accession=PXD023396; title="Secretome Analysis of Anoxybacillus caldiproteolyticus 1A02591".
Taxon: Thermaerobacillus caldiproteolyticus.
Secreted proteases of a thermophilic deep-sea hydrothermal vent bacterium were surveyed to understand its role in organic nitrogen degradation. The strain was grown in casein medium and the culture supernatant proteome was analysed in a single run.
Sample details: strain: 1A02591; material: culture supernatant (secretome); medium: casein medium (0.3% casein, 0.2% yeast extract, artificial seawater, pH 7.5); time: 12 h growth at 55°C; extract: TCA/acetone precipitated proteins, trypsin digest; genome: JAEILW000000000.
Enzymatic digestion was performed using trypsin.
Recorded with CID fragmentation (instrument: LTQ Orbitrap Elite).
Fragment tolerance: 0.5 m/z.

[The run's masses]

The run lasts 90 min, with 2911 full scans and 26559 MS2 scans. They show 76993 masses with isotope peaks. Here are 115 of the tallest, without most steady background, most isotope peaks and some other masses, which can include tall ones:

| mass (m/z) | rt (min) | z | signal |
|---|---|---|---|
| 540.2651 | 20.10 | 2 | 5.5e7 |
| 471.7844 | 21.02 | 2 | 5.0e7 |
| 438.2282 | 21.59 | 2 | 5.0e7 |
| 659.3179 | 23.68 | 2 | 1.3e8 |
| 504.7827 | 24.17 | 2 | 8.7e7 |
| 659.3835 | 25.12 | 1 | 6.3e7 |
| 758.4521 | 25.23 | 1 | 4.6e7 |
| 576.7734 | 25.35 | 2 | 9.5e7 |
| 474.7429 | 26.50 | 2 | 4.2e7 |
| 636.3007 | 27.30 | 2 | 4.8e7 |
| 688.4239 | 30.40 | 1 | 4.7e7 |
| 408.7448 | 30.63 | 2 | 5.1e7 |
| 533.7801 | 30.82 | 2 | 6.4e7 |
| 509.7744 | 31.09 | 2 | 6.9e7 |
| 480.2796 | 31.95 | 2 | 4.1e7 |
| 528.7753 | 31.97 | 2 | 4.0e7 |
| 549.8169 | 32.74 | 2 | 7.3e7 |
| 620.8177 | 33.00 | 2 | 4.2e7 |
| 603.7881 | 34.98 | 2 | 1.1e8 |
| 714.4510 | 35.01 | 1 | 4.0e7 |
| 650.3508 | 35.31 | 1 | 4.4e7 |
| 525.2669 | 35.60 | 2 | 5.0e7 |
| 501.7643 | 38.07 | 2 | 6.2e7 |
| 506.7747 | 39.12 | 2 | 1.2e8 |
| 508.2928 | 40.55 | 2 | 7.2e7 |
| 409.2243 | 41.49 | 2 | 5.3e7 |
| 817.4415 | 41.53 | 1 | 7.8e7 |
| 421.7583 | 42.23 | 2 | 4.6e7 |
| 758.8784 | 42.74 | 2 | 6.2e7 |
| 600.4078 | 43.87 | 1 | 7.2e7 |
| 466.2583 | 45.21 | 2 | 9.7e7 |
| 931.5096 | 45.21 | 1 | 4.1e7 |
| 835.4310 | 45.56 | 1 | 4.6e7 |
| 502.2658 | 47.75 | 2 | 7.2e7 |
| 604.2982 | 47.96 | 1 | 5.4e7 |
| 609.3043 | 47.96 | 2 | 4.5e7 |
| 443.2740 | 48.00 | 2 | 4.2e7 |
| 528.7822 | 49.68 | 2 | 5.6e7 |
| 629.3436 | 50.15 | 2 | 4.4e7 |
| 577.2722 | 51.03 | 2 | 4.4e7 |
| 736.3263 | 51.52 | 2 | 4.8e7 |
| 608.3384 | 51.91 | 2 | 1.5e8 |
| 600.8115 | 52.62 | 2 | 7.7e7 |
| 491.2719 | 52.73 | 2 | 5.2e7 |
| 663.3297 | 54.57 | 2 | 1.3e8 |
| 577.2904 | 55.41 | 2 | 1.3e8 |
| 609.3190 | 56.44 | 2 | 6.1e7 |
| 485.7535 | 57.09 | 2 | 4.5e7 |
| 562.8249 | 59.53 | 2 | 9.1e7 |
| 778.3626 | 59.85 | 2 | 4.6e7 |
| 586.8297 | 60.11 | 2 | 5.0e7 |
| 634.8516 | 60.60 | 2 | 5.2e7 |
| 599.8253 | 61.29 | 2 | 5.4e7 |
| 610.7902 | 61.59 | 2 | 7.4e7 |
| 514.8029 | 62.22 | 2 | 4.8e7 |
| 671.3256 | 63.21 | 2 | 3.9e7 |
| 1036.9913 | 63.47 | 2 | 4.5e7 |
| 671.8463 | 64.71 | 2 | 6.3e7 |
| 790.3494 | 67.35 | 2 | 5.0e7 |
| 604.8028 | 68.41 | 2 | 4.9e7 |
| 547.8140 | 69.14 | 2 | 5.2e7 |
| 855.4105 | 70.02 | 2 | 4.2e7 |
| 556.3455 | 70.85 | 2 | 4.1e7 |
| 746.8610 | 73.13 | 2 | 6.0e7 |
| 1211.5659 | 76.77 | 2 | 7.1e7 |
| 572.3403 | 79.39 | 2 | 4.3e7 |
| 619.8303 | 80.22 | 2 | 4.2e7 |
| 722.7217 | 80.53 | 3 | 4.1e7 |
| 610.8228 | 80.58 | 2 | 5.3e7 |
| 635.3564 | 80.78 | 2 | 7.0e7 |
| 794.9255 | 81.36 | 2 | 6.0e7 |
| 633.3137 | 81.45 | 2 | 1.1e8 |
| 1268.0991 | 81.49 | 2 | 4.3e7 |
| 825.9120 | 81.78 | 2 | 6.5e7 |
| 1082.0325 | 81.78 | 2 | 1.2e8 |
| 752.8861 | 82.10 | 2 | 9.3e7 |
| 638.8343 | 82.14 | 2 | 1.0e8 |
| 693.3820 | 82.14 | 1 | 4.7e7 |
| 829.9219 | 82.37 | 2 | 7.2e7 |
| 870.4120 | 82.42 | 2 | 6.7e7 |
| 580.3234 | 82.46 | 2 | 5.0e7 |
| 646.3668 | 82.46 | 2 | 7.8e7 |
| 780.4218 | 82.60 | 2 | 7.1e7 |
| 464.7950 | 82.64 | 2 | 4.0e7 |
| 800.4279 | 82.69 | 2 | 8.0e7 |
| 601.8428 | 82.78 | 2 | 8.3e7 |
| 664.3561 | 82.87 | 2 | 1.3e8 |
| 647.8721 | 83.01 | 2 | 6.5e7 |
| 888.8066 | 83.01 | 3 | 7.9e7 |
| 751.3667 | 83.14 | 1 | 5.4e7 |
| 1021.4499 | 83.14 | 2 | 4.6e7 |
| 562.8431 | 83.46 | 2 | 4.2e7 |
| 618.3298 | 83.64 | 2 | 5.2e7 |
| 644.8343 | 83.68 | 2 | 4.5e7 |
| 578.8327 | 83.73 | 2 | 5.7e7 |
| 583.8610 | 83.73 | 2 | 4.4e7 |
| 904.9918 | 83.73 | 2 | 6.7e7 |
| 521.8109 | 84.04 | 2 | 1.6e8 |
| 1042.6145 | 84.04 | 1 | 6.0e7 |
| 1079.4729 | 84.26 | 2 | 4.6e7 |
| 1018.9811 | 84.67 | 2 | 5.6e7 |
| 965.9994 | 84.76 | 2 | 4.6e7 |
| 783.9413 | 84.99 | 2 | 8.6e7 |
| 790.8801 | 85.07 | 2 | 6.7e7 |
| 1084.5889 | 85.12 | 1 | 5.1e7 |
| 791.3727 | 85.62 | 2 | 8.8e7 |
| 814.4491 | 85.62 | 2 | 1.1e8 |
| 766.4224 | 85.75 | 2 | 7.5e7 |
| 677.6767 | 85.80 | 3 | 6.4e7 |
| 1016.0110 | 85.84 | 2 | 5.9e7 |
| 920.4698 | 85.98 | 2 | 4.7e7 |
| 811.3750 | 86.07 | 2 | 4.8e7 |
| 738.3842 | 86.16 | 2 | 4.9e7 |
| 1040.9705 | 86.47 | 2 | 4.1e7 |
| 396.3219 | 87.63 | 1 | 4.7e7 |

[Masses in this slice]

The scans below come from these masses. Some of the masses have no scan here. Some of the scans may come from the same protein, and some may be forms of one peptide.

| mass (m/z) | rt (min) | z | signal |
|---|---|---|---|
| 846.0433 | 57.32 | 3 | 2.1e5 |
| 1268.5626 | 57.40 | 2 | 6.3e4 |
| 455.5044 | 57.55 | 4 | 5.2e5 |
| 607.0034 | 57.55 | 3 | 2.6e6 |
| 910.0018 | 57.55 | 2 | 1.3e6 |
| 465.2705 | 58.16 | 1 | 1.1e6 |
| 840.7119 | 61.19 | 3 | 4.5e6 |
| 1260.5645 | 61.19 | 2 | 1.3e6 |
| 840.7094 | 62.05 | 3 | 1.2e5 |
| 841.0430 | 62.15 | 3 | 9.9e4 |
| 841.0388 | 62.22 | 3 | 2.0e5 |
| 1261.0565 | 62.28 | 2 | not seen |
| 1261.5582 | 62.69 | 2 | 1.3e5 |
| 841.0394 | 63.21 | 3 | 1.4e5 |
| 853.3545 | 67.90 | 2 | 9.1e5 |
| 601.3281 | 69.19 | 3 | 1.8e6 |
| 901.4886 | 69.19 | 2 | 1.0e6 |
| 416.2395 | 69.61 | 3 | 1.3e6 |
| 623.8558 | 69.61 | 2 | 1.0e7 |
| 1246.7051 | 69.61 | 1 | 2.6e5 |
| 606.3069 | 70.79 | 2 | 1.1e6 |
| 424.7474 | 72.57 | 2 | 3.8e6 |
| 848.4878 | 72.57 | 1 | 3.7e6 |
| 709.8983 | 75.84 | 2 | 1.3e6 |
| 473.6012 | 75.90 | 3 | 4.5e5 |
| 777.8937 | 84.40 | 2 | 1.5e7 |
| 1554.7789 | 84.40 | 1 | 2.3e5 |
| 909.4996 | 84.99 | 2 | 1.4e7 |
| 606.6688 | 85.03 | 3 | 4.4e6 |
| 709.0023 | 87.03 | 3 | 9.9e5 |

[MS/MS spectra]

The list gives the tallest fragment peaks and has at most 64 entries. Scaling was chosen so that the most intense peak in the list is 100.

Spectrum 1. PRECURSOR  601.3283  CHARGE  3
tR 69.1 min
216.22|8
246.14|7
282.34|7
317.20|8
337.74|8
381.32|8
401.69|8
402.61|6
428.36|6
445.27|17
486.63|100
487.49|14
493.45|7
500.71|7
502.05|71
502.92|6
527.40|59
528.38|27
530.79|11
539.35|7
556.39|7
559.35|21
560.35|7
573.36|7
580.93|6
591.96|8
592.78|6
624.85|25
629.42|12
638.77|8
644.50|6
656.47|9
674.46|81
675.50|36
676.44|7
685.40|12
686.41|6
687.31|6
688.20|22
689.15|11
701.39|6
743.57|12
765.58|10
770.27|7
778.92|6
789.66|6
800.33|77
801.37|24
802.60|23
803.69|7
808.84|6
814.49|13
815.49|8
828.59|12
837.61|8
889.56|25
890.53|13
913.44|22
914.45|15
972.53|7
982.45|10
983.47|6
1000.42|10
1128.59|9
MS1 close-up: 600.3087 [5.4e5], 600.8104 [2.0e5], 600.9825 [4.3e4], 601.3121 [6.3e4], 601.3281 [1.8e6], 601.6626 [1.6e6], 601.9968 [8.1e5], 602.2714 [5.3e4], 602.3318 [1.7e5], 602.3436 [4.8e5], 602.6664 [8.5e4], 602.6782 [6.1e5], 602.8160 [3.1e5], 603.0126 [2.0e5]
Fragment assignments: 246.14 y2; 317.20 y3; 527.40 y5; 674.46 y6; 337.74 y6(2+); 401.69 y7(2+); 889.56 y8; 445.27 y8(2+); 502.05 y9(2+); 559.35 y10(2+); 688.20 y12(2+); 530.79 y14(3+); 428.36 b4; 556.39 b5; 685.40 b6; 800.33 b7; 913.44 b8; 1000.42 b9; 500.71 b9(2+); 1128.59 b10; 638.77 b11(2+); 743.57 b13(2+); 778.92 b14(2+); 828.59 b15(2+); 656.47 y6-H2O; 539.35 b5-NH3; 982.45 b9-H2O; 629.42 b11-H2O(2+); 528.38 y5 isotope; 675.50 y6 isotope; 686.41 b6 isotope; 801.37 b7 isotope; 890.53 y8 isotope; 914.45 b8 isotope
Possible peptides:
- (pyro)-QTSQKEDISKFPIAVK - 99%

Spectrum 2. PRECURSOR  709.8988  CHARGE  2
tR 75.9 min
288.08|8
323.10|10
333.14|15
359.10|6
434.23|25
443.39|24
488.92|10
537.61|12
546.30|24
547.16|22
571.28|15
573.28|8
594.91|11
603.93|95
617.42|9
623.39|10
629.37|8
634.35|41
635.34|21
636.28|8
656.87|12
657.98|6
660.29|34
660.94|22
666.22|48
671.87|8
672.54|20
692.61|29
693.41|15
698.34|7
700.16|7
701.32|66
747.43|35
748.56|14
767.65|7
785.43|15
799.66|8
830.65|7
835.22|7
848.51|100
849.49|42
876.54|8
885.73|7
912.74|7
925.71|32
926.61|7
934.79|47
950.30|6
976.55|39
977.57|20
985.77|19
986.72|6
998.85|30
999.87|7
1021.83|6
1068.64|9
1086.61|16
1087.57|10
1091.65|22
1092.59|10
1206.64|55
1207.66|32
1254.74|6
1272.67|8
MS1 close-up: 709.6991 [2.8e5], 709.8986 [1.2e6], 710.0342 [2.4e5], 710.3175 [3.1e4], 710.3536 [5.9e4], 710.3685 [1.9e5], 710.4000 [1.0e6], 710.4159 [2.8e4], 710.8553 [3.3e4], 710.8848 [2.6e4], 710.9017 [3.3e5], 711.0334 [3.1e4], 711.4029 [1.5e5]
Fragment assignments: 333.14 y2; 434.23 y3; 634.35 y5; 747.43 y6; 848.51 y7; 976.55 y8; 488.92 y8(2+); 1091.65 y9; 546.30 y9(2+); 1206.64 y10; 603.93 y10(2+); 660.29 y11(2+); 443.39 b4; 571.28 b5; 785.43 b7; 1086.61 b10; 1272.67 b11; 617.42 y5-NH3; 594.91 y10-H2O(2+); 1068.64 b10-H2O; 1254.74 b11-H2O; 701.32 parent-H2O(2+); 635.34 y5 isotope; 748.56 y6 isotope; 849.49 y7 isotope; 977.57 y8 isotope; 1087.57 b10 isotope; 1092.59 y9 isotope; 1207.66 y10 isotope
Possible peptides:
- VIDDKTLSITWK - 99%

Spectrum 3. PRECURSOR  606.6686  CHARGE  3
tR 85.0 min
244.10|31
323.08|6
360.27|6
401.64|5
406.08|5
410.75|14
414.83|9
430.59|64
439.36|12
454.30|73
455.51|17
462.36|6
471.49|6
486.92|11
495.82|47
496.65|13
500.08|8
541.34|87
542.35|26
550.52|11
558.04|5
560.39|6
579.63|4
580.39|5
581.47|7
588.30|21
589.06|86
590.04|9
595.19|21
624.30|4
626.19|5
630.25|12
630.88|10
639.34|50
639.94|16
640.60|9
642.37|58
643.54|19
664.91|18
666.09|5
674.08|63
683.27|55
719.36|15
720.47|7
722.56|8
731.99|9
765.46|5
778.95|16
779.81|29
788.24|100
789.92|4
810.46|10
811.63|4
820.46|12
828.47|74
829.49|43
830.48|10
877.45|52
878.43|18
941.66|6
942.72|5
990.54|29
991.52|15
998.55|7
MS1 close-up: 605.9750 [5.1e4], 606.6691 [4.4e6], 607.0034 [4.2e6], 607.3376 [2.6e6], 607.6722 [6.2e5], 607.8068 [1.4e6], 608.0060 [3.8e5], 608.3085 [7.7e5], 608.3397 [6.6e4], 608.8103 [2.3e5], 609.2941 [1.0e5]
Fragment assignments: 244.10 y2; 454.30 y4; 541.34 y5; 642.37 y6; 828.47 y7; 414.83 y7(2+); 941.66 y8; 471.49 y8(2+); 998.55 y9; 500.08 y9(2+); 550.52 y10(2+); 323.08 b3; 719.36 b7; 360.27 b7(2+); 820.46 b8; 410.75 b8(2+); 877.45 b9; 439.36 b9(2+); 990.54 b10; 495.82 b10(2+); 589.06 b11(2+); 639.34 b12(2+); 683.27 b13(2+); 788.24 b15(2+); 624.30 y6-H2O; 810.46 y7-H2O; 462.36 y8-H2O(2+); 588.30 b6-H2O; 486.92 b10-H2O(2+); 674.08 b13-H2O(2+); 722.56 b14-H2O(2+); 778.95 b15-H2O(2+); 542.35 y5 isotope; 643.54 y6 isotope; 720.47 b7 isotope; 811.63 y7-H2O isotope; 829.49 y7 isotope; 878.43 b9 isotope; 991.52 b10 isotope
Possible peptides:
- HANPSVLTGIWTSPLPK - 99%

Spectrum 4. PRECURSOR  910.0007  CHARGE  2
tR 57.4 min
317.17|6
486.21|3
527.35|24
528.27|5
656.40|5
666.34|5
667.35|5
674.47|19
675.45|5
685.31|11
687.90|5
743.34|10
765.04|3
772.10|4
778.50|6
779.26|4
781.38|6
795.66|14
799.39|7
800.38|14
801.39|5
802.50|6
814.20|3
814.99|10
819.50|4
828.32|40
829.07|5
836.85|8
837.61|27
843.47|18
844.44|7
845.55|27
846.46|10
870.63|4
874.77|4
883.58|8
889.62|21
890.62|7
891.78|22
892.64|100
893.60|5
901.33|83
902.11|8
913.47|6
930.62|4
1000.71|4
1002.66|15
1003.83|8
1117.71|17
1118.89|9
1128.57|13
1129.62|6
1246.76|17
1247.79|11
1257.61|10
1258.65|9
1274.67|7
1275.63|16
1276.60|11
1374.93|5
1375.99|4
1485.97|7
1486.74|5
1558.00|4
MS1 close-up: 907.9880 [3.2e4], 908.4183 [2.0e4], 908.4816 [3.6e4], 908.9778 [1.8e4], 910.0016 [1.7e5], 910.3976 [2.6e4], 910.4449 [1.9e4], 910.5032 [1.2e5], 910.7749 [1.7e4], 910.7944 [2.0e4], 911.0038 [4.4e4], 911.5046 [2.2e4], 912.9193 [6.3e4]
Against scan 1, this peptide measures about 17.02 Da heavier. The peaks in common include that scan's y5, y6, y8 and y12(2+). Moved by the same mass: scan 1's b8 to 930.62.
Fragment assignments: 527.35 y5; 674.47 y6; 802.50 y7; 889.62 y8; 1002.66 y9; 1117.71 y10; 1246.76 y11; 1374.93 y12; 687.90 y12(2+); 795.66 y14(2+); 930.62 b8; 656.40 y6-H2O; 685.31 b6-NH3; 799.39 b7-H2O; 800.38 b7-NH3; 913.47 b8-NH3; 1128.57 b10-NH3; 1274.67 b11-H2O; 1275.63 b11-NH3; 901.33 parent-H2O(2+); 528.27 y5 isotope; 675.45 y6 isotope; 801.39 b7-NH3 isotope; 890.62 y8 isotope; 1003.83 y9 isotope; 1118.89 y10 isotope; 1129.62 b10-NH3 isotope; 1247.79 y11 isotope; 1276.60 b11-NH3 isotope; 1375.99 y12 isotope
Possible peptides:
- QTSQKEDISKFPIAVK - 99%

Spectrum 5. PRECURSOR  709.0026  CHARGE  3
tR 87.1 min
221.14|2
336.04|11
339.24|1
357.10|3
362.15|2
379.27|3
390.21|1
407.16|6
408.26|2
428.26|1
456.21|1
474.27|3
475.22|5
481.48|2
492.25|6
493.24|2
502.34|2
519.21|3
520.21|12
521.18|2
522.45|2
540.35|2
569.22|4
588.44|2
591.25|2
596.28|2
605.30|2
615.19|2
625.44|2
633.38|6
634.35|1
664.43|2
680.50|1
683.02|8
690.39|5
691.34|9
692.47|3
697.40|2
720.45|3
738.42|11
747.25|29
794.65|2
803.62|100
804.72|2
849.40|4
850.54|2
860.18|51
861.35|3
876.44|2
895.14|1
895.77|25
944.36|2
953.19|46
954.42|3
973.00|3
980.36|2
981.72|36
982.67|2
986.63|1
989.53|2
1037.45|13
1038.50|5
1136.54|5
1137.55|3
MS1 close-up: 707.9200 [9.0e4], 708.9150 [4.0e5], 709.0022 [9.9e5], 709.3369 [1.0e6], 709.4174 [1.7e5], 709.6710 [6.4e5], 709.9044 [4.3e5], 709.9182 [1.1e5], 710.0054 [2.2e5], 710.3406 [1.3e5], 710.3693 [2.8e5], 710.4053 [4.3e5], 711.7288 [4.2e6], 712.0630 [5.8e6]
Fragment assignments: 720.45 y6; 849.40 y7; 1037.45 y9; 519.21 y9(2+); 1136.54 y10; 625.44 y11(2+); 683.02 y12(2+); 747.25 y13(2+); 803.62 y14(2+); 860.18 y15(2+); 895.77 y16(2+); 953.19 y17(2+); 981.72 y18(2+); 221.14 b2; 336.04 b3; 407.16 b4; 520.21 b5; 633.38 b6; 876.44 b8; 989.53 b9; 605.30 a6; 408.26 b4 isotope; 521.18 b5 isotope; 634.35 b6 isotope; 850.54 y7 isotope; 1038.50 y9 isotope; 1137.55 y10 isotope
Possible peptides:
- YGDALIQDIVGMEEYHSGK - 99%

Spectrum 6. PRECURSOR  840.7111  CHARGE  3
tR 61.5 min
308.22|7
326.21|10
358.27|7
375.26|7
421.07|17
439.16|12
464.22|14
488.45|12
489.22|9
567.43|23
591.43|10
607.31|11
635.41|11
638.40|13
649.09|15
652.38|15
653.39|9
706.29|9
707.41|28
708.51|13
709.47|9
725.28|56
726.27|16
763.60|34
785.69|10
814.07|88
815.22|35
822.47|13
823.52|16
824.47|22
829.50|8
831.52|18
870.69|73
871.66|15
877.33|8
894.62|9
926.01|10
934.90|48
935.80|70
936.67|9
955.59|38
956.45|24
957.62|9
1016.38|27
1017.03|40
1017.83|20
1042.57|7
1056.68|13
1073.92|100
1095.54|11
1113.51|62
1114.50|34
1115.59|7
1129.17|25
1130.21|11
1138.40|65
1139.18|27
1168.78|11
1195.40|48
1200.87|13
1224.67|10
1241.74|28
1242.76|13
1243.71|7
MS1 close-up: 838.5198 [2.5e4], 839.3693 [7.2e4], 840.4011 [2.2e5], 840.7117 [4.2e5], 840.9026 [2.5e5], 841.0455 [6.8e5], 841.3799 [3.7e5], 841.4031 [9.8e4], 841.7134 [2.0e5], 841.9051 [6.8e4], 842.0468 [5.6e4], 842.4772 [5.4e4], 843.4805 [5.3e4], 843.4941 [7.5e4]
Fragment assignments: 591.43 y5; 1168.78 y10; 649.09 y12(2+); 706.29 y13(2+); 763.60 y14(2+); 814.07 y15(2+); 870.69 y16(2+); 934.90 y17(2+); 1016.38 y18(2+); 1073.92 y19(2+); 1138.40 y20(2+); 1195.40 y21(2+); 375.26 b3; 652.38 b5; 1224.67 b10; 1129.17 y20-H2O(2+); 358.27 b3-NH3; 877.33 b7-NH3
Possible peptides:
- MNENYEITNDGAATYELSNDKK - 99%

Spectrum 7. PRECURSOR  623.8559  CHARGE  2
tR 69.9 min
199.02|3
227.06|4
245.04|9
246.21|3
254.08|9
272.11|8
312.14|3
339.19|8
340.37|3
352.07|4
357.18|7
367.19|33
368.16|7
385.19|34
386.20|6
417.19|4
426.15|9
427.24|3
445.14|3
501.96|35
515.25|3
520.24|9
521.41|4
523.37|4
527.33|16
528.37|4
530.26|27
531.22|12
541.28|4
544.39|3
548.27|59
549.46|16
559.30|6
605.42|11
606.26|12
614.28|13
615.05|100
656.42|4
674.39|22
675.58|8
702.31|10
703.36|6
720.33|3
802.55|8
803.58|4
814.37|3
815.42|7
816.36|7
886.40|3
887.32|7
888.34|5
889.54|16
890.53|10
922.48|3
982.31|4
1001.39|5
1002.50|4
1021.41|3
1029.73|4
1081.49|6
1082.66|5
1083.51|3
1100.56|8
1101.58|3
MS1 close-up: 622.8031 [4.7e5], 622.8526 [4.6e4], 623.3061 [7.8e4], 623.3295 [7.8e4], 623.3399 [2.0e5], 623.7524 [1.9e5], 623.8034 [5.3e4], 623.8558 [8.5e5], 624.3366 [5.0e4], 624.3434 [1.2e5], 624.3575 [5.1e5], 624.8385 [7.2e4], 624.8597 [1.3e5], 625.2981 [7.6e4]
Against scan 4, the neutral mass is about 572.29 Da lighter. Recurring here: scan 4's y5, y6, y7 and y8.
Fragment assignments: 246.21 y2; 527.33 y5; 674.39 y6; 802.55 y7; 889.54 y8; 501.96 y9(2+); 559.30 y10(2+); 245.04 b2; 445.14 b4; 720.33 b6; 1001.39 b9; 1100.56 b10; 656.42 y6-H2O; 227.06 b2-H2O; 702.31 b6-H2O; 417.19 a4; 615.05 parent-H2O(2+); 528.37 y5 isotope; 675.58 y6 isotope; 803.58 y7 isotope; 890.53 y8 isotope; 1002.50 b9 isotope; 1101.58 b10 isotope
Possible peptides:
- EDISKFPIAVK - 99%

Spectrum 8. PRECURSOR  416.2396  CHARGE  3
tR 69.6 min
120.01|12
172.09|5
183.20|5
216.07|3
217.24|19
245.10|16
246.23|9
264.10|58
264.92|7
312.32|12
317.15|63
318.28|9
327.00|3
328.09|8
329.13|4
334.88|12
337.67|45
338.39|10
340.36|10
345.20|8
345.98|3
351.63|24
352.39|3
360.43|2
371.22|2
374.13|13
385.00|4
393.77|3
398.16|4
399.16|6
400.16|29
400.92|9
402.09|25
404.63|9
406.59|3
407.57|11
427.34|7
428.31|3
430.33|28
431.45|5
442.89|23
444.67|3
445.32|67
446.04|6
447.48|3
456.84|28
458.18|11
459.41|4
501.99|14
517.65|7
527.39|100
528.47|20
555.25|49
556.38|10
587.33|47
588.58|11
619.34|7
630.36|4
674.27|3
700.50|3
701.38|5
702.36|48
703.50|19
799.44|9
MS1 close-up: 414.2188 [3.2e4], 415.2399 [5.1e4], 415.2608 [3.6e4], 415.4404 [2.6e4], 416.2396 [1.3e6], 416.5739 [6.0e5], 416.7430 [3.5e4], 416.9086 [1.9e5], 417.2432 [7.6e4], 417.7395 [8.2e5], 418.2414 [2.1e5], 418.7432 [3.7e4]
Same neutral mass as scan 7, at another charge and at about the same time. Recurring here: scan 7's b2, y2, y5 and y9(2+).
Fragment assignments: 246.23 y2; 317.15 y3; 430.33 y4; 527.39 y5; 264.10 y5(2+); 337.67 y6(2+); 402.09 y7(2+); 445.32 y8(2+); 501.99 y9(2+); 245.10 b2; 702.36 b6-H2O; 799.44 b7-H2O; 456.84 b8-H2O(2+); 120.01 imm(F); 431.45 y4 isotope; 528.47 y5 isotope; 703.50 b6-H2O isotope
Possible peptides:
- EDISKFPIAVK - 99%

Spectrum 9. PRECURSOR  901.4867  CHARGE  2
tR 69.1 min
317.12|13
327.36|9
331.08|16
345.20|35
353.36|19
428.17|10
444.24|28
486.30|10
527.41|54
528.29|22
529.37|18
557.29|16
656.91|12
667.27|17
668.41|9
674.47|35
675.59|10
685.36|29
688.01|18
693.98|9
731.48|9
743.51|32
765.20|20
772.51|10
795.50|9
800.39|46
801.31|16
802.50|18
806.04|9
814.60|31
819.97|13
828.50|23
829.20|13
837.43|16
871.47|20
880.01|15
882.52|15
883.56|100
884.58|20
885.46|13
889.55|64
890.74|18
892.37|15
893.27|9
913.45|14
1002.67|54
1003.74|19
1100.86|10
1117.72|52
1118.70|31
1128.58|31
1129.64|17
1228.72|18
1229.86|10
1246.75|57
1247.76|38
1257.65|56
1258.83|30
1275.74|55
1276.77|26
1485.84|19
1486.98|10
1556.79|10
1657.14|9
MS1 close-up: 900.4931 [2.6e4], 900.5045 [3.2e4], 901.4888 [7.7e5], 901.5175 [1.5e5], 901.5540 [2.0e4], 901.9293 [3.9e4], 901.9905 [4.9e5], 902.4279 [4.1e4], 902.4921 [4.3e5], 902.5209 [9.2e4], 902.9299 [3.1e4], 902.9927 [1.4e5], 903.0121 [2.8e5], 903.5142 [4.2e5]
Same neutral mass as scan 1, at another charge and at about the same time. Shared peaks include scan 1's b8, b10, b15(2+), y3, y5, y6, y8 and y12(2+).
Fragment assignments: 317.12 y3; 527.41 y5; 674.47 y6; 802.50 y7; 889.55 y8; 1002.67 y9; 1117.72 y10; 1246.75 y11; 688.01 y12(2+); 795.50 y14(2+); 428.17 b4; 685.36 b6; 800.39 b7; 913.45 b8; 1128.58 b10; 1275.74 b11; 1485.84 b13; 1556.79 b14; 828.50 b15(2+); 1228.72 y11-H2O; 667.27 b6-H2O; 1257.65 b11-H2O; 892.37 parent-H2O(2+); 675.59 y6 isotope; 801.31 b7 isotope; 890.74 y8 isotope; 1003.74 y9 isotope; 1118.70 y10 isotope; 1129.64 b10 isotope; 1229.86 y11-H2O isotope; 1247.76 y11 isotope; 1258.83 b11-H2O isotope; 1276.77 b11 isotope; 1486.98 b13 isotope
Possible peptides:
- (pyro)-QTSQKEDISKFPIAVK - 99%

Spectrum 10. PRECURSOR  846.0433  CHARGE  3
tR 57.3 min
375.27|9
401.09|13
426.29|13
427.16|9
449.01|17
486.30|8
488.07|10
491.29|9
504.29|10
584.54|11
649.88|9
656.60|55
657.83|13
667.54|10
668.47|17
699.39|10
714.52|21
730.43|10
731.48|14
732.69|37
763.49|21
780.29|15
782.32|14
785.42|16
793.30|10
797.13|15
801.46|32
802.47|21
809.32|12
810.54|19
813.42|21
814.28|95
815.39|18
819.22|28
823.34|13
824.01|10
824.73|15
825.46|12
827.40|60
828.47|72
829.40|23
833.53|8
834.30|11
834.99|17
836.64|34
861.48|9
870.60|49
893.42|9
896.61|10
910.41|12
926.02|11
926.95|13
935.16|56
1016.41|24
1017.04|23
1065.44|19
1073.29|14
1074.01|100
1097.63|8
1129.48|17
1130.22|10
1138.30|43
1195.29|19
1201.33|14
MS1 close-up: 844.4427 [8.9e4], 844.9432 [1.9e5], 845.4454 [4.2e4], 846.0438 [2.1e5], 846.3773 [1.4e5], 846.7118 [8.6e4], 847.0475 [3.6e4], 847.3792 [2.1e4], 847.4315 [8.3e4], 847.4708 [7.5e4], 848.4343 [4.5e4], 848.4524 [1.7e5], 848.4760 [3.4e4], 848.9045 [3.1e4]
Relative to scan 6, this peptide measures about 16.00 Da heavier. The peaks in common include that scan's y14(2+), y15(2+), y16(2+), y17(2+), y18(2+), y20(2+) and y21(2+).
Fragment assignments: 504.29 y4; 833.53 y7; 1097.63 y9; 763.49 y14(2+); 814.28 y15(2+); 870.60 y16(2+); 935.16 y17(2+); 1016.41 y18(2+); 1138.30 y20(2+); 1195.29 y21(2+); 910.41 b7; 486.30 y4-H2O; 780.29 b6-NH3; 893.42 b7-NH3; 797.13 b6 or y21(3+)
Possible peptides:
- M(ox)NENYEITNDGAATYELSNDKK - 99%

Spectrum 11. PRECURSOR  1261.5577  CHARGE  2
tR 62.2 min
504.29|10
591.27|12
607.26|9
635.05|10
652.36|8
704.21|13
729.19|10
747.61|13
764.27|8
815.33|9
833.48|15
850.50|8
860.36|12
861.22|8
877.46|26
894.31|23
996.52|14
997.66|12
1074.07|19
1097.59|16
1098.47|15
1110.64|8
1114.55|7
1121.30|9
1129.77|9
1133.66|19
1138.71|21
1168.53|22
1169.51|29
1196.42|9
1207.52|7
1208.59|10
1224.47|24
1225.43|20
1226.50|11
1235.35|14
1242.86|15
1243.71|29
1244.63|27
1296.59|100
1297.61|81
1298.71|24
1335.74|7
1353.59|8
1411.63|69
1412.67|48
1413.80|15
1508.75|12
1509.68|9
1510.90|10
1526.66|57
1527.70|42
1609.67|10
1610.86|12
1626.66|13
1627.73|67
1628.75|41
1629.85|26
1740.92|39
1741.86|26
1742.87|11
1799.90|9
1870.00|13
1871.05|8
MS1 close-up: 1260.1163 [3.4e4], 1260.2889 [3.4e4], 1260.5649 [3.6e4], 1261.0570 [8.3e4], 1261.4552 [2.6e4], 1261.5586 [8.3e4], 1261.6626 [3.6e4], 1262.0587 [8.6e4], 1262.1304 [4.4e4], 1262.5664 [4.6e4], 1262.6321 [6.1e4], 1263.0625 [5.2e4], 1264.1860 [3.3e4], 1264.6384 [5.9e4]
Fragment assignments: 504.29 y4; 591.27 y5; 704.21 y6; 833.48 y7; 996.52 y8; 1097.59 y9; 1168.53 y10; 1296.59 y12; 1411.63 y13; 1526.66 y14; 1627.73 y15; 1740.92 y16; 1074.07 y19(2+); 1138.71 y20(2+); 652.36 b5; 894.31 b7; 1225.43 b10; 1353.59 b12; 815.33 y7-H2O; 1609.67 y15-H2O; 764.27 b6-NH3; 1207.52 b10-H2O; 1226.50 b10 isotope; 1297.61 y12 isotope; 1412.67 y13 isotope; 1527.70 y14 isotope; 1610.86 y15-H2O isotope; 1628.75 y15 isotope; 1741.86 y16 isotope
Possible peptides:
- MNENYEITN(deam)DGAATYELSNDKK picked at isotope +1 - 90%

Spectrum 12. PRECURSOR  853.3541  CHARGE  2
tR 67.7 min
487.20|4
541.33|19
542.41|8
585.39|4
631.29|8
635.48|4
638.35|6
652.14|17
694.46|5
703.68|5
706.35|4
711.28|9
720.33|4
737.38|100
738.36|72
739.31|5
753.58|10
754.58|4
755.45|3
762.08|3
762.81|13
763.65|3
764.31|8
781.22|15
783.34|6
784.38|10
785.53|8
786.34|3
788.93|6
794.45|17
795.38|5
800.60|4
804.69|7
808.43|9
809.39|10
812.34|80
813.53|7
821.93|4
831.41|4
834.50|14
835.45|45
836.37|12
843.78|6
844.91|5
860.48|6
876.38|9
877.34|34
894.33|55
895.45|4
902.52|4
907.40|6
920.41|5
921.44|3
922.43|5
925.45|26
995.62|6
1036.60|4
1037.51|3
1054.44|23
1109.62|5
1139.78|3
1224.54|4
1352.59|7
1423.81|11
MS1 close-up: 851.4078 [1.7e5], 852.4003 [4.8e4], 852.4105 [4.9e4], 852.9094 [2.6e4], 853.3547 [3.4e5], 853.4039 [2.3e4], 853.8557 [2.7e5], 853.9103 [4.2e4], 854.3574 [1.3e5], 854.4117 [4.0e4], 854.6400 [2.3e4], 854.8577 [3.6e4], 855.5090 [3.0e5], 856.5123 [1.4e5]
Fragment assignments: 711.28 y7; 812.34 y8; 925.45 y9; 1054.44 y10; 652.14 b5; 781.22 b6; 894.33 b7; 1224.54 b10; 1352.59 b12; 907.40 y9-H2O; 764.31 b6-NH3; 876.38 b7-H2O; 877.34 b7-NH3; 813.53 y8 isotope; 895.45 b7 isotope
Possible peptides:
- MNENYEITNDGAATY - 99%

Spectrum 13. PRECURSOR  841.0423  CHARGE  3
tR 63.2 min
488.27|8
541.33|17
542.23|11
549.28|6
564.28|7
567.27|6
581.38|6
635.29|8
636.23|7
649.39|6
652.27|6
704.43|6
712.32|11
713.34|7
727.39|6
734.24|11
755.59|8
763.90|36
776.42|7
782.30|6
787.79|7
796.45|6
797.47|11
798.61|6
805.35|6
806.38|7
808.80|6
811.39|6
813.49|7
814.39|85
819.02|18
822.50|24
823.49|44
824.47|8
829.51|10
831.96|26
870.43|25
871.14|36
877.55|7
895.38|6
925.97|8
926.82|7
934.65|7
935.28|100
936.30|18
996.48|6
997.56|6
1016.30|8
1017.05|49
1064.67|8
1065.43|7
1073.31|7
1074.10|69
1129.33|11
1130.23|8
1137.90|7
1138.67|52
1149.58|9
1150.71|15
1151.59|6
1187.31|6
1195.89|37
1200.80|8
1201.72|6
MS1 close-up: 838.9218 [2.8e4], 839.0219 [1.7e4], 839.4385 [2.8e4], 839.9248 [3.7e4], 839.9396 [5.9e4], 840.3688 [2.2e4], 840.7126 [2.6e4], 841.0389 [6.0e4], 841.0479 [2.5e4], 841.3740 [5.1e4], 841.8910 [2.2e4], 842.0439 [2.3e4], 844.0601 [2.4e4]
Against scan 6, the neutral mass is about 0.99 Da heavier. The peaks in common include that scan's b5, y15(2+), y16(2+), y17(2+), y19(2+), y20(2+) and y21(2+).
Fragment assignments: 704.43 y6; 996.48 y8; 814.39 y15(2+); 871.14 y16(2+); 935.28 y17(2+); 1017.05 y18(2+); 1074.10 y19(2+); 1138.67 y20(2+); 1195.89 y21(2+); 797.47 y21(3+); 652.27 b5; 1150.71 y10-H2O; 635.29 b5-NH3
Possible peptides:
- MNENYEITN(deam)DGAATYELSNDKK - 60%
- MNENYEITNDGAATYELSN(deam)DKK - 20%
Positional isomers that this scan does not fully resolve.

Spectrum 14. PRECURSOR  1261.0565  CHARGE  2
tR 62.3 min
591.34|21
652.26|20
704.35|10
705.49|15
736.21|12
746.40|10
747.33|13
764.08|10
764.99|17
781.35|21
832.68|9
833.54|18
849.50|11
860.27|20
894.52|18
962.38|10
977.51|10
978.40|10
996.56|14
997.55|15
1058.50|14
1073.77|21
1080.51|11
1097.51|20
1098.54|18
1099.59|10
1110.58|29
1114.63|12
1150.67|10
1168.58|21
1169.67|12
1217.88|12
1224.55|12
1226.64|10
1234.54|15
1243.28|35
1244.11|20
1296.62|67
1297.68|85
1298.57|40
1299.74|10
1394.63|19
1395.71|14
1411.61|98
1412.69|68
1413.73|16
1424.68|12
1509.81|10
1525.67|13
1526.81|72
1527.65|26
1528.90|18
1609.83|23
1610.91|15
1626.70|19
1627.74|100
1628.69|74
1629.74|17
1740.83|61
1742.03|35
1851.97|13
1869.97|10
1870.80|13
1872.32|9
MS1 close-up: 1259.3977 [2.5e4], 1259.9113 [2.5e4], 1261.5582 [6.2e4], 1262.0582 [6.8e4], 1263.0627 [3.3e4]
Against scan 6, this peptide measures about 0.99 Da heavier. Recurring here: scan 6's b5, y5, y10 and y14(2+).
Fragment assignments: 591.34 y5; 704.35 y6; 833.54 y7; 996.56 y8; 1097.51 y9; 1168.58 y10; 1296.62 y12; 1411.61 y13; 1526.81 y14; 764.08 y14(2+); 1627.74 y15; 1740.83 y16; 1869.97 y17; 652.26 b5; 781.35 b6; 894.52 b7; 1110.58 b9; 1424.68 b13; 1525.67 b14; 1080.51 y9-NH3; 1150.67 y10-H2O; 1394.63 y13-NH3; 977.51 b8-H2O; 1098.54 y9 isotope; 1169.67 y10 isotope; 1395.71 y13-NH3 isotope; 1412.69 y13 isotope; 1527.65 y14 isotope; 1628.69 y15 isotope; 1870.80 y17 isotope
Possible peptides:
- MNENYEITN(deam)DGAATYELSNDKK - 85%

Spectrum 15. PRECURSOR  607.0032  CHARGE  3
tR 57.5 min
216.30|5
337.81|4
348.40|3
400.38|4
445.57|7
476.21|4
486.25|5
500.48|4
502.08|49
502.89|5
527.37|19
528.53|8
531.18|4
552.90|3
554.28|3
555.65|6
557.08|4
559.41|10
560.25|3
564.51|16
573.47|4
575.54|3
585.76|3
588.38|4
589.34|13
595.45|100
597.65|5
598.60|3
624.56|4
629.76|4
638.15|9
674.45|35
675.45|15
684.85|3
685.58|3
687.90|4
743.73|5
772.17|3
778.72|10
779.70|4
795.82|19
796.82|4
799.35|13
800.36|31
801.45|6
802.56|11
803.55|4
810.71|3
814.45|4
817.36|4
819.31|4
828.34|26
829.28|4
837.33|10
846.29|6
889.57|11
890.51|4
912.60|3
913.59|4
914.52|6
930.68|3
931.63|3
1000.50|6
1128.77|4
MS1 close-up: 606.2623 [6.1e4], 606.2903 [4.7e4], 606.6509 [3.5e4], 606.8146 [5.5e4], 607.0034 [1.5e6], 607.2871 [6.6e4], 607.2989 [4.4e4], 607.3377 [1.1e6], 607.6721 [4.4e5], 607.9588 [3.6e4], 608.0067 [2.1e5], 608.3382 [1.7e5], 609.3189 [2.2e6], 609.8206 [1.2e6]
The same neutral mass as scan 4, in a different charge state and at about the same time. The peaks in common include scan 4's y5, y6, y7, y8, y12(2+) and y14(2+).
Fragment assignments: 527.37 y5; 674.45 y6; 802.56 y7; 889.57 y8; 502.08 y9(2+); 559.41 y10(2+); 687.90 y12(2+); 795.82 y14(2+); 817.36 b7; 799.35 b7-H2O; 800.36 b7-NH3; 1000.50 b9-NH3; 778.72 b14-H2O(2+); 564.51 b10-H2O(2+) or y15(3+); 638.15 b11-H2O(2+) or b11-NH3(2+); 828.34 b15-H2O(2+) or b15-NH3(2+); 528.53 y5 isotope; 675.45 y6 isotope; 801.45 b7-NH3 isotope; 803.55 y7 isotope; 890.51 y8 isotope
Possible peptides:
- QTSQKEDISKFPIAVK - 99%

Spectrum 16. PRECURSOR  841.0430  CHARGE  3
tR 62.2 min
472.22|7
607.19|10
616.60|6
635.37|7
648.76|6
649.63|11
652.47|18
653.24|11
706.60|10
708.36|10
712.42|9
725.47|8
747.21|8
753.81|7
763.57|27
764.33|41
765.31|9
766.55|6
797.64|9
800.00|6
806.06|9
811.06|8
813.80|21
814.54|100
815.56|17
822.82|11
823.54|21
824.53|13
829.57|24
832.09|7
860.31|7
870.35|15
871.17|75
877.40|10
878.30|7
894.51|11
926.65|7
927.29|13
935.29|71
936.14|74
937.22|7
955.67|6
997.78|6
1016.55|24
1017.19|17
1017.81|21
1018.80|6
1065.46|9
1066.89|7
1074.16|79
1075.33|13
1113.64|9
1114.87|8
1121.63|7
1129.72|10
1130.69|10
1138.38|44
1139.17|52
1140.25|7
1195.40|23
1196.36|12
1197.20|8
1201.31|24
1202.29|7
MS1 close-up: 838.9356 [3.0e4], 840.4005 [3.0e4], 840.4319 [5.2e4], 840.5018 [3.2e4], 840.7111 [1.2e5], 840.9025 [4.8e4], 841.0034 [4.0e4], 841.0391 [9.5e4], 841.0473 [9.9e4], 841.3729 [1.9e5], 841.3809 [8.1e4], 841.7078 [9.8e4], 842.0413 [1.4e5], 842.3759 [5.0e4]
Relative to scan 6, the neutral mass is about 1.00 Da heavier. Recurring here: that scan's y13(2+), y15(2+), y16(2+), y17(2+), y18(2+), y19(2+), y20(2+) and y21(2+).
Fragment assignments: 648.76 y12(2+); 706.60 y13(2+); 813.80 y15(2+); 870.35 y16(2+); 935.29 y17(2+); 1016.55 y18(2+); 1074.16 y19(2+); 1138.38 y20(2+); 1195.40 y21(2+); 797.64 y21(3+); 472.22 b4-H2O; 764.33 b6-H2O; 877.40 b7-H2O; 763.57 y14(2+) or b14(2+); 765.31 b6-H2O isotope
Possible peptides:
- MNEN(deam)YEITNDGAATYELSNDKK - 50%
- MNENYEITN(deam)DGAATYELSNDKK - 10%
- MNENYEITNDGAATYELSNDKK picked at isotope +1 - 10%
- MNENYEITNDGAATYELSN(deam)DKK - 5%

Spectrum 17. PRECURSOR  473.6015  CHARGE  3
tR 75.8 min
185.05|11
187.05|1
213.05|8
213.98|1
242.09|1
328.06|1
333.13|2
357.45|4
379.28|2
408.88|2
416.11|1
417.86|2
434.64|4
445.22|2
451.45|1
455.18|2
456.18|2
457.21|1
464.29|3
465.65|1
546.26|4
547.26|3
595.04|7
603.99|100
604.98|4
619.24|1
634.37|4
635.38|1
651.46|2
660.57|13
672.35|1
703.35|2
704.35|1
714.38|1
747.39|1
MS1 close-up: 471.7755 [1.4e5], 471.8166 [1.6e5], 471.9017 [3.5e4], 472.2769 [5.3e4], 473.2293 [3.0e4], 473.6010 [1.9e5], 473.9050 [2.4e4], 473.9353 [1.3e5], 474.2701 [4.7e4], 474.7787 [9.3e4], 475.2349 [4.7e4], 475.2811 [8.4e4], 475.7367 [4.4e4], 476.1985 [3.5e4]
The same neutral mass as scan 2, in a different charge state and at about the same time. The peaks in common include scan 2's y5, y9(2+), y10(2+) and y11(2+).
Fragment assignments: 634.37 y5; 546.26 y9(2+); 603.99 y10(2+); 660.57 y11(2+); 213.05 b2; 185.05 a2; 635.38 y5 isotope
Possible peptides:
- VIDDKTLSITWK - 99%

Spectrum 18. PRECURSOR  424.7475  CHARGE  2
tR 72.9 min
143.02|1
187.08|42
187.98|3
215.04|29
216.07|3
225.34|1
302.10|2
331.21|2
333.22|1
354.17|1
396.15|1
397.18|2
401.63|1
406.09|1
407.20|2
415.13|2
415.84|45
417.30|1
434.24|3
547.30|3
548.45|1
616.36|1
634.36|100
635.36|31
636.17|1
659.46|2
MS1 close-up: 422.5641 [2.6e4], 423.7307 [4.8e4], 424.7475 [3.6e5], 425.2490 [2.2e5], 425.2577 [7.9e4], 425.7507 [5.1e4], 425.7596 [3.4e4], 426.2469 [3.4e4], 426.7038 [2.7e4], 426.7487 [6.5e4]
Against scan 2, this peptide measures about 570.30 Da lighter. Recurring here: scan 2's y3 and y5. Shifted by that mass: scan 2's b7 to 215.04 (b2 here).
Fragment assignments: 434.24 y3; 547.30 y4; 634.36 y5; 215.04 b2; 397.18 b4-H2O; 187.08 a2; 415.84 parent-H2O(2+); 548.45 y4 isotope; 635.36 y5 isotope
Possible peptides:
- TLSITWK - 98%

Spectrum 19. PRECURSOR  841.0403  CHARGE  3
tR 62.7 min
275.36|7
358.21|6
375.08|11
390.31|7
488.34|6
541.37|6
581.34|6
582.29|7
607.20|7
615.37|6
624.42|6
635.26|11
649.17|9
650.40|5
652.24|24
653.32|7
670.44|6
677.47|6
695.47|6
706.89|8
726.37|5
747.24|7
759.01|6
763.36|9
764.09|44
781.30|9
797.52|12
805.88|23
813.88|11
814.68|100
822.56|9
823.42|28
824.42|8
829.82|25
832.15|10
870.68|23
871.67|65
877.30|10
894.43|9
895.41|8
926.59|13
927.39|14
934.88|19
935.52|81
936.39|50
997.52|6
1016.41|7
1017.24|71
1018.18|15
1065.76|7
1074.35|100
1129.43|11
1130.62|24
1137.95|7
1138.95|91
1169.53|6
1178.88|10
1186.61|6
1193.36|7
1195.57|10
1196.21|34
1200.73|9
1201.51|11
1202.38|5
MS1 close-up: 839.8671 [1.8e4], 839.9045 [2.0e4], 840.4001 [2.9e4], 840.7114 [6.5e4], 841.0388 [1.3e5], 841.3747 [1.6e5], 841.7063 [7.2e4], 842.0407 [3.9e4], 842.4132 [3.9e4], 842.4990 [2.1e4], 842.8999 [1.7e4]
The same neutral mass as scan 14, at another charge and at about the same time. A modification may sit on another residue here, which would move the fragments between the two sites. Recurring here: scan 14's b5, b6, b7 and y14(2+).
Fragment assignments: 275.36 y2; 390.31 y3; 997.52 y8; 1169.53 y10; 649.17 y12(2+); 706.89 y13(2+); 764.09 y14(2+); 814.68 y15(2+); 935.52 y17(2+); 1017.24 y18(2+); 1074.35 y19(2+); 1138.95 y20(2+); 1195.57 y21(2+); 797.52 y21(3+); 375.08 b3; 652.24 b5; 781.30 b6; 894.43 b7; 926.59 y17-H2O(2+); 1186.61 y21-H2O(2+); 358.21 b3-NH3; 635.26 b5-NH3; 877.30 b7-NH3; 653.32 b5 isotope
Possible peptides:
- MNENYEITNDGAATYELSN(deam)DKK - 90%

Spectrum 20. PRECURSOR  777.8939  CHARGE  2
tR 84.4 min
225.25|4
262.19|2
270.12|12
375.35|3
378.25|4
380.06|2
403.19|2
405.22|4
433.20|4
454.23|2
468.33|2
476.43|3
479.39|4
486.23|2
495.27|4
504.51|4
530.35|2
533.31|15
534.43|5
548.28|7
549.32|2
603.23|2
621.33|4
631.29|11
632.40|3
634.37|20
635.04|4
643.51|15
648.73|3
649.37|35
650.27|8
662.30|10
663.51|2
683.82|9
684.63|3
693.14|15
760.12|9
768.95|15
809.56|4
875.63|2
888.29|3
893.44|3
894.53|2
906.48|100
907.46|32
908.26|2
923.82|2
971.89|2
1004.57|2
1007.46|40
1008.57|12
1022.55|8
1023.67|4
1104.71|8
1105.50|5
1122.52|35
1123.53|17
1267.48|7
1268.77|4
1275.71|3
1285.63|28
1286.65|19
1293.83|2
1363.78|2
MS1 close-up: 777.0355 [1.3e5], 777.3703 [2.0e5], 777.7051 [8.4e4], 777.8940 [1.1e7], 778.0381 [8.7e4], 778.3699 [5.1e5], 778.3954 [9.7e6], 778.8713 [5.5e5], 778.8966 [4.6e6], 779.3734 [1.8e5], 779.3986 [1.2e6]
Fragment assignments: 262.19 y2; 375.35 y3; 476.43 y4; 533.31 y5; 662.30 y6; 809.56 y7; 906.48 y8; 1007.46 y9; 504.51 y9(2+); 1122.52 y10; 1285.63 y11; 643.51 y11(2+); 693.14 y12(2+); 270.12 b3; 433.20 b4; 548.28 b5; 649.37 b6; 893.44 b8; 1022.55 b9; 495.27 y9-H2O(2+); 634.37 y11-H2O(2+); 683.82 y12-H2O(2+); 530.35 b5-H2O; 631.29 b6-H2O; 1004.57 b9-H2O; 1275.71 b12-H2O; 621.33 a6; 768.95 parent-H2O(2+); 534.43 y5 isotope; 549.32 b5 isotope; 632.40 b6-H2O isotope; 650.27 b6 isotope; 894.53 b8 isotope; 907.46 y8 isotope; 1008.57 y9 isotope; 1023.67 b9 isotope; 1123.53 y10 isotope; 1286.65 y11 isotope
Possible peptides:
- GLVYDTPFEGTLSR - 99%

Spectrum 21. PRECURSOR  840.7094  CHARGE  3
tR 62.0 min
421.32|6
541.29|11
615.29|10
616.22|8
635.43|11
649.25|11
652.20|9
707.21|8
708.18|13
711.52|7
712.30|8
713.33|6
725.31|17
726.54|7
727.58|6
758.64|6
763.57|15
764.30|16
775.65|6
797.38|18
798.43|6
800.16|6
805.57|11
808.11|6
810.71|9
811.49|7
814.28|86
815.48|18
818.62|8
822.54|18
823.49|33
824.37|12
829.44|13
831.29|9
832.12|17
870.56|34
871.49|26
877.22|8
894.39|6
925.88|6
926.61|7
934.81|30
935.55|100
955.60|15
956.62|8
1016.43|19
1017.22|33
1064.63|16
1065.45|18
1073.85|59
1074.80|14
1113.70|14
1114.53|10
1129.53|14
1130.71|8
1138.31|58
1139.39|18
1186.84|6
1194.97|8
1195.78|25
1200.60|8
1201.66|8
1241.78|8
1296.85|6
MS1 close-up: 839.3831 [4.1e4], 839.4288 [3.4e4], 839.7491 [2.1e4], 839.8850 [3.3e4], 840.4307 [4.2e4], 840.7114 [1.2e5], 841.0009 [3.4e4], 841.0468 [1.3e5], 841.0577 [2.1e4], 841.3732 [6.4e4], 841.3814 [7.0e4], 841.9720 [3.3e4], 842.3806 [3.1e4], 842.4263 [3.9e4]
Same precursor as scan 6. The peaks in common include that scan's y14(2+), y15(2+), y16(2+), y17(2+), y18(2+), y19(2+), y20(2+) and y21(2+).
Fragment assignments: 649.25 y12(2+); 763.57 y14(2+); 814.28 y15(2+); 870.56 y16(2+); 934.81 y17(2+); 1016.43 y18(2+); 1073.85 y19(2+); 1138.31 y20(2+); 1194.97 y21(2+); 797.38 y21(3+); 652.20 b5; 894.39 b7; 712.30 b13(2+); 1064.63 y19-H2O(2+); 764.30 b6-NH3
Possible peptides:
- MNENYEITNDGAATYELSNDKK - 90%

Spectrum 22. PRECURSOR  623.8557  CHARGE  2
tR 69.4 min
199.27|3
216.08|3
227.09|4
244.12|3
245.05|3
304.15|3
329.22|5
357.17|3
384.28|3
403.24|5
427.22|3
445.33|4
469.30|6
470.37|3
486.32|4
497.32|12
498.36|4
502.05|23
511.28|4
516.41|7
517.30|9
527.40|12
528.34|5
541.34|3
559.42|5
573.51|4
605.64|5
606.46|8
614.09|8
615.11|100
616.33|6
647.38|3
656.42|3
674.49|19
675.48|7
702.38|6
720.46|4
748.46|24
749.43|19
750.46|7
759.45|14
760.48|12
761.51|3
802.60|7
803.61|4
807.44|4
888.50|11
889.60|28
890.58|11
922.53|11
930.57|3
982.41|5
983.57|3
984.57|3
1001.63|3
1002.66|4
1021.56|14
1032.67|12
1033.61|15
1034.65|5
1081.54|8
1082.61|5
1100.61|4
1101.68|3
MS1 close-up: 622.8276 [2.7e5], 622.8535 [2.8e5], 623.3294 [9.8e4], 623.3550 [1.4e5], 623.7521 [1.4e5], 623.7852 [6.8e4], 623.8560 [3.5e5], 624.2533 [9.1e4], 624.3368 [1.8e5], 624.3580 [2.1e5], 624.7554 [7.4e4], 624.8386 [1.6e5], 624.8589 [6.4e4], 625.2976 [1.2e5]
The same neutral mass as scan 8, in a different charge state and at about the same time. Shared peaks include scan 8's b2, y5 and y9(2+).
Fragment assignments: 527.40 y5; 674.49 y6; 802.60 y7; 889.60 y8; 1002.66 y9; 502.05 y9(2+); 245.05 b2; 573.51 b5; 720.46 b6; 930.57 b8; 1001.63 b9; 227.09 b2-H2O; 427.22 b4-H2O; 702.38 b6-H2O; 615.11 parent-H2O(2+); 528.34 y5 isotope; 675.48 y6 isotope; 803.61 y7 isotope; 890.58 y8 isotope
Possible peptides:
- EDISKFPIAVK - 99%

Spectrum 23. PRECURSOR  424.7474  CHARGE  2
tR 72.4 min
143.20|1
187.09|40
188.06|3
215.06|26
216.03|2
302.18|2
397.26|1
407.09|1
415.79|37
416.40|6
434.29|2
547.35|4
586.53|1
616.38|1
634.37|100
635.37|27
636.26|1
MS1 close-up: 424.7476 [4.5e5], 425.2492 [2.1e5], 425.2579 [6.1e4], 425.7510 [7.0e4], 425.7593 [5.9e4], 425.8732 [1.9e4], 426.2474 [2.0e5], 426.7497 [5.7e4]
Same precursor as scan 18. Shared peaks include that scan's b2, y3, y4 and y5.
Fragment assignments: 434.29 y3; 547.35 y4; 634.37 y5; 215.06 b2; 302.18 b3; 616.38 y5-H2O; 397.26 b4-H2O; 187.09 a2; 415.79 parent-H2O(2+); 635.37 y5 isotope
Possible peptides:
- TLSITWK - 98%

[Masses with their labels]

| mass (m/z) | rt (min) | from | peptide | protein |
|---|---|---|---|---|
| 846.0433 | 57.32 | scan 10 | M(ox)NENYEITNDGAATYELSNDKK | Peptide/nickel transport system substrate-binding protein (A0A7W0C114) |
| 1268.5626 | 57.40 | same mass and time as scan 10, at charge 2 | M(ox)NENYEITNDGAATYELSNDKK | Peptide/nickel transport system substrate-binding protein (A0A7W0C114) |
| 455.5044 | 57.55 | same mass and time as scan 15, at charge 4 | QTSQKEDISKFPIAVK | Peptide/nickel transport system substrate-binding protein (A0A7W0C114) |
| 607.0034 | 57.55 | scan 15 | QTSQKEDISKFPIAVK | Peptide/nickel transport system substrate-binding protein (A0A7W0C114) |
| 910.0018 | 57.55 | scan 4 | QTSQKEDISKFPIAVK | Peptide/nickel transport system substrate-binding protein (A0A7W0C114) |
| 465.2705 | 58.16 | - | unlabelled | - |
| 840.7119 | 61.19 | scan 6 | MNENYEITNDGAATYELSNDKK | Peptide/nickel transport system substrate-binding protein (A0A7W0C114) |
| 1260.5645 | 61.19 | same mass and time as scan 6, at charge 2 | MNENYEITNDGAATYELSNDKK | Peptide/nickel transport system substrate-binding protein (A0A7W0C114) |
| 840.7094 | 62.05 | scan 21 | MNENYEITNDGAATYELSNDKK | Peptide/nickel transport system substrate-binding protein (A0A7W0C114) |
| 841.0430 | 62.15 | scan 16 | MNEN(deam)YEITNDGAATYELSNDKK (uncertain) | Peptide/nickel transport system substrate-binding protein (A0A7W0C114), if the peptide is right |
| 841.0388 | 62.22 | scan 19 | MNENYEITNDGAATYELSN(deam)DKK | Peptide/nickel transport system substrate-binding protein (A0A7W0C114) |
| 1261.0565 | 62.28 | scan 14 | MNENYEITN(deam)DGAATYELSNDKK | Peptide/nickel transport system substrate-binding protein (A0A7W0C114) |
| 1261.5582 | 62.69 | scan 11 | MNENYEITN(deam)DGAATYELSNDKK picked at isotope +1 | Peptide/nickel transport system substrate-binding protein (A0A7W0C114) |
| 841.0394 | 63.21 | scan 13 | MNENYEITN(deam)DGAATYELSNDKK (uncertain) | Peptide/nickel transport system substrate-binding protein (A0A7W0C114), if the peptide is right |
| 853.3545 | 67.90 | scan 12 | MNENYEITNDGAATY | Peptide/nickel transport system substrate-binding protein (A0A7W0C114) |
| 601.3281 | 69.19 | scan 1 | (pyro)-QTSQKEDISKFPIAVK | Peptide/nickel transport system substrate-binding protein (A0A7W0C114) |
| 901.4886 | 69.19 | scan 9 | (pyro)-QTSQKEDISKFPIAVK | Peptide/nickel transport system substrate-binding protein (A0A7W0C114) |
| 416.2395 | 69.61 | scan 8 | EDISKFPIAVK | Peptide/nickel transport system substrate-binding protein (A0A7W0C114) |
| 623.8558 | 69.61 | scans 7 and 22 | EDISKFPIAVK | Peptide/nickel transport system substrate-binding protein (A0A7W0C114) |
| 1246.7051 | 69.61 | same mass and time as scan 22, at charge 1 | EDISKFPIAVK | Peptide/nickel transport system substrate-binding protein (A0A7W0C114) |
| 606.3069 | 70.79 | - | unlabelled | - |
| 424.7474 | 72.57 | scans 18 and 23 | TLSITWK | Peptide/nickel transport system substrate-binding protein (A0A7W0C114) |
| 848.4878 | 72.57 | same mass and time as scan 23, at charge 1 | TLSITWK | Peptide/nickel transport system substrate-binding protein (A0A7W0C114) |
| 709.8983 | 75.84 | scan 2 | VIDDKTLSITWK | Peptide/nickel transport system substrate-binding protein (A0A7W0C114) |
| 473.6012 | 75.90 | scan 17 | VIDDKTLSITWK | Peptide/nickel transport system substrate-binding protein (A0A7W0C114) |
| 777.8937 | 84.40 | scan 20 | GLVYDTPFEGTLSR | Peptide/nickel transport system substrate-binding protein (A0A7W0C114) |
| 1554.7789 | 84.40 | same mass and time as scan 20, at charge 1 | GLVYDTPFEGTLSR | Peptide/nickel transport system substrate-binding protein (A0A7W0C114) |
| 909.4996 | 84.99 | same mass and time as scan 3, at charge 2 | HANPSVLTGIWTSPLPK | Peptide/nickel transport system substrate-binding protein (A0A7W0C114) |
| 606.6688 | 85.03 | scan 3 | HANPSVLTGIWTSPLPK | Peptide/nickel transport system substrate-binding protein (A0A7W0C114) |
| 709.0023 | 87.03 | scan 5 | YGDALIQDIVGMEEYHSGK | Peptide/nickel transport system substrate-binding protein (A0A7W0C114) |

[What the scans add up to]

- Scans 1, 2, 3, 4, 5, 6, 7, 8, 9, 10, 11, 12, 14, 15, 17, 18, 19, 20, 21, 22 and 23: 9 peptides of Peptide/nickel transport system substrate-binding protein (HNR31_003217, A0A7W0C114, Thermaerobacillus caldiproteolyticus). These scans cover residues 40-55, 68-81, 103-124, 164-182 and 191-219 of its 597 residues. Scans 13 and 16 may belong here too.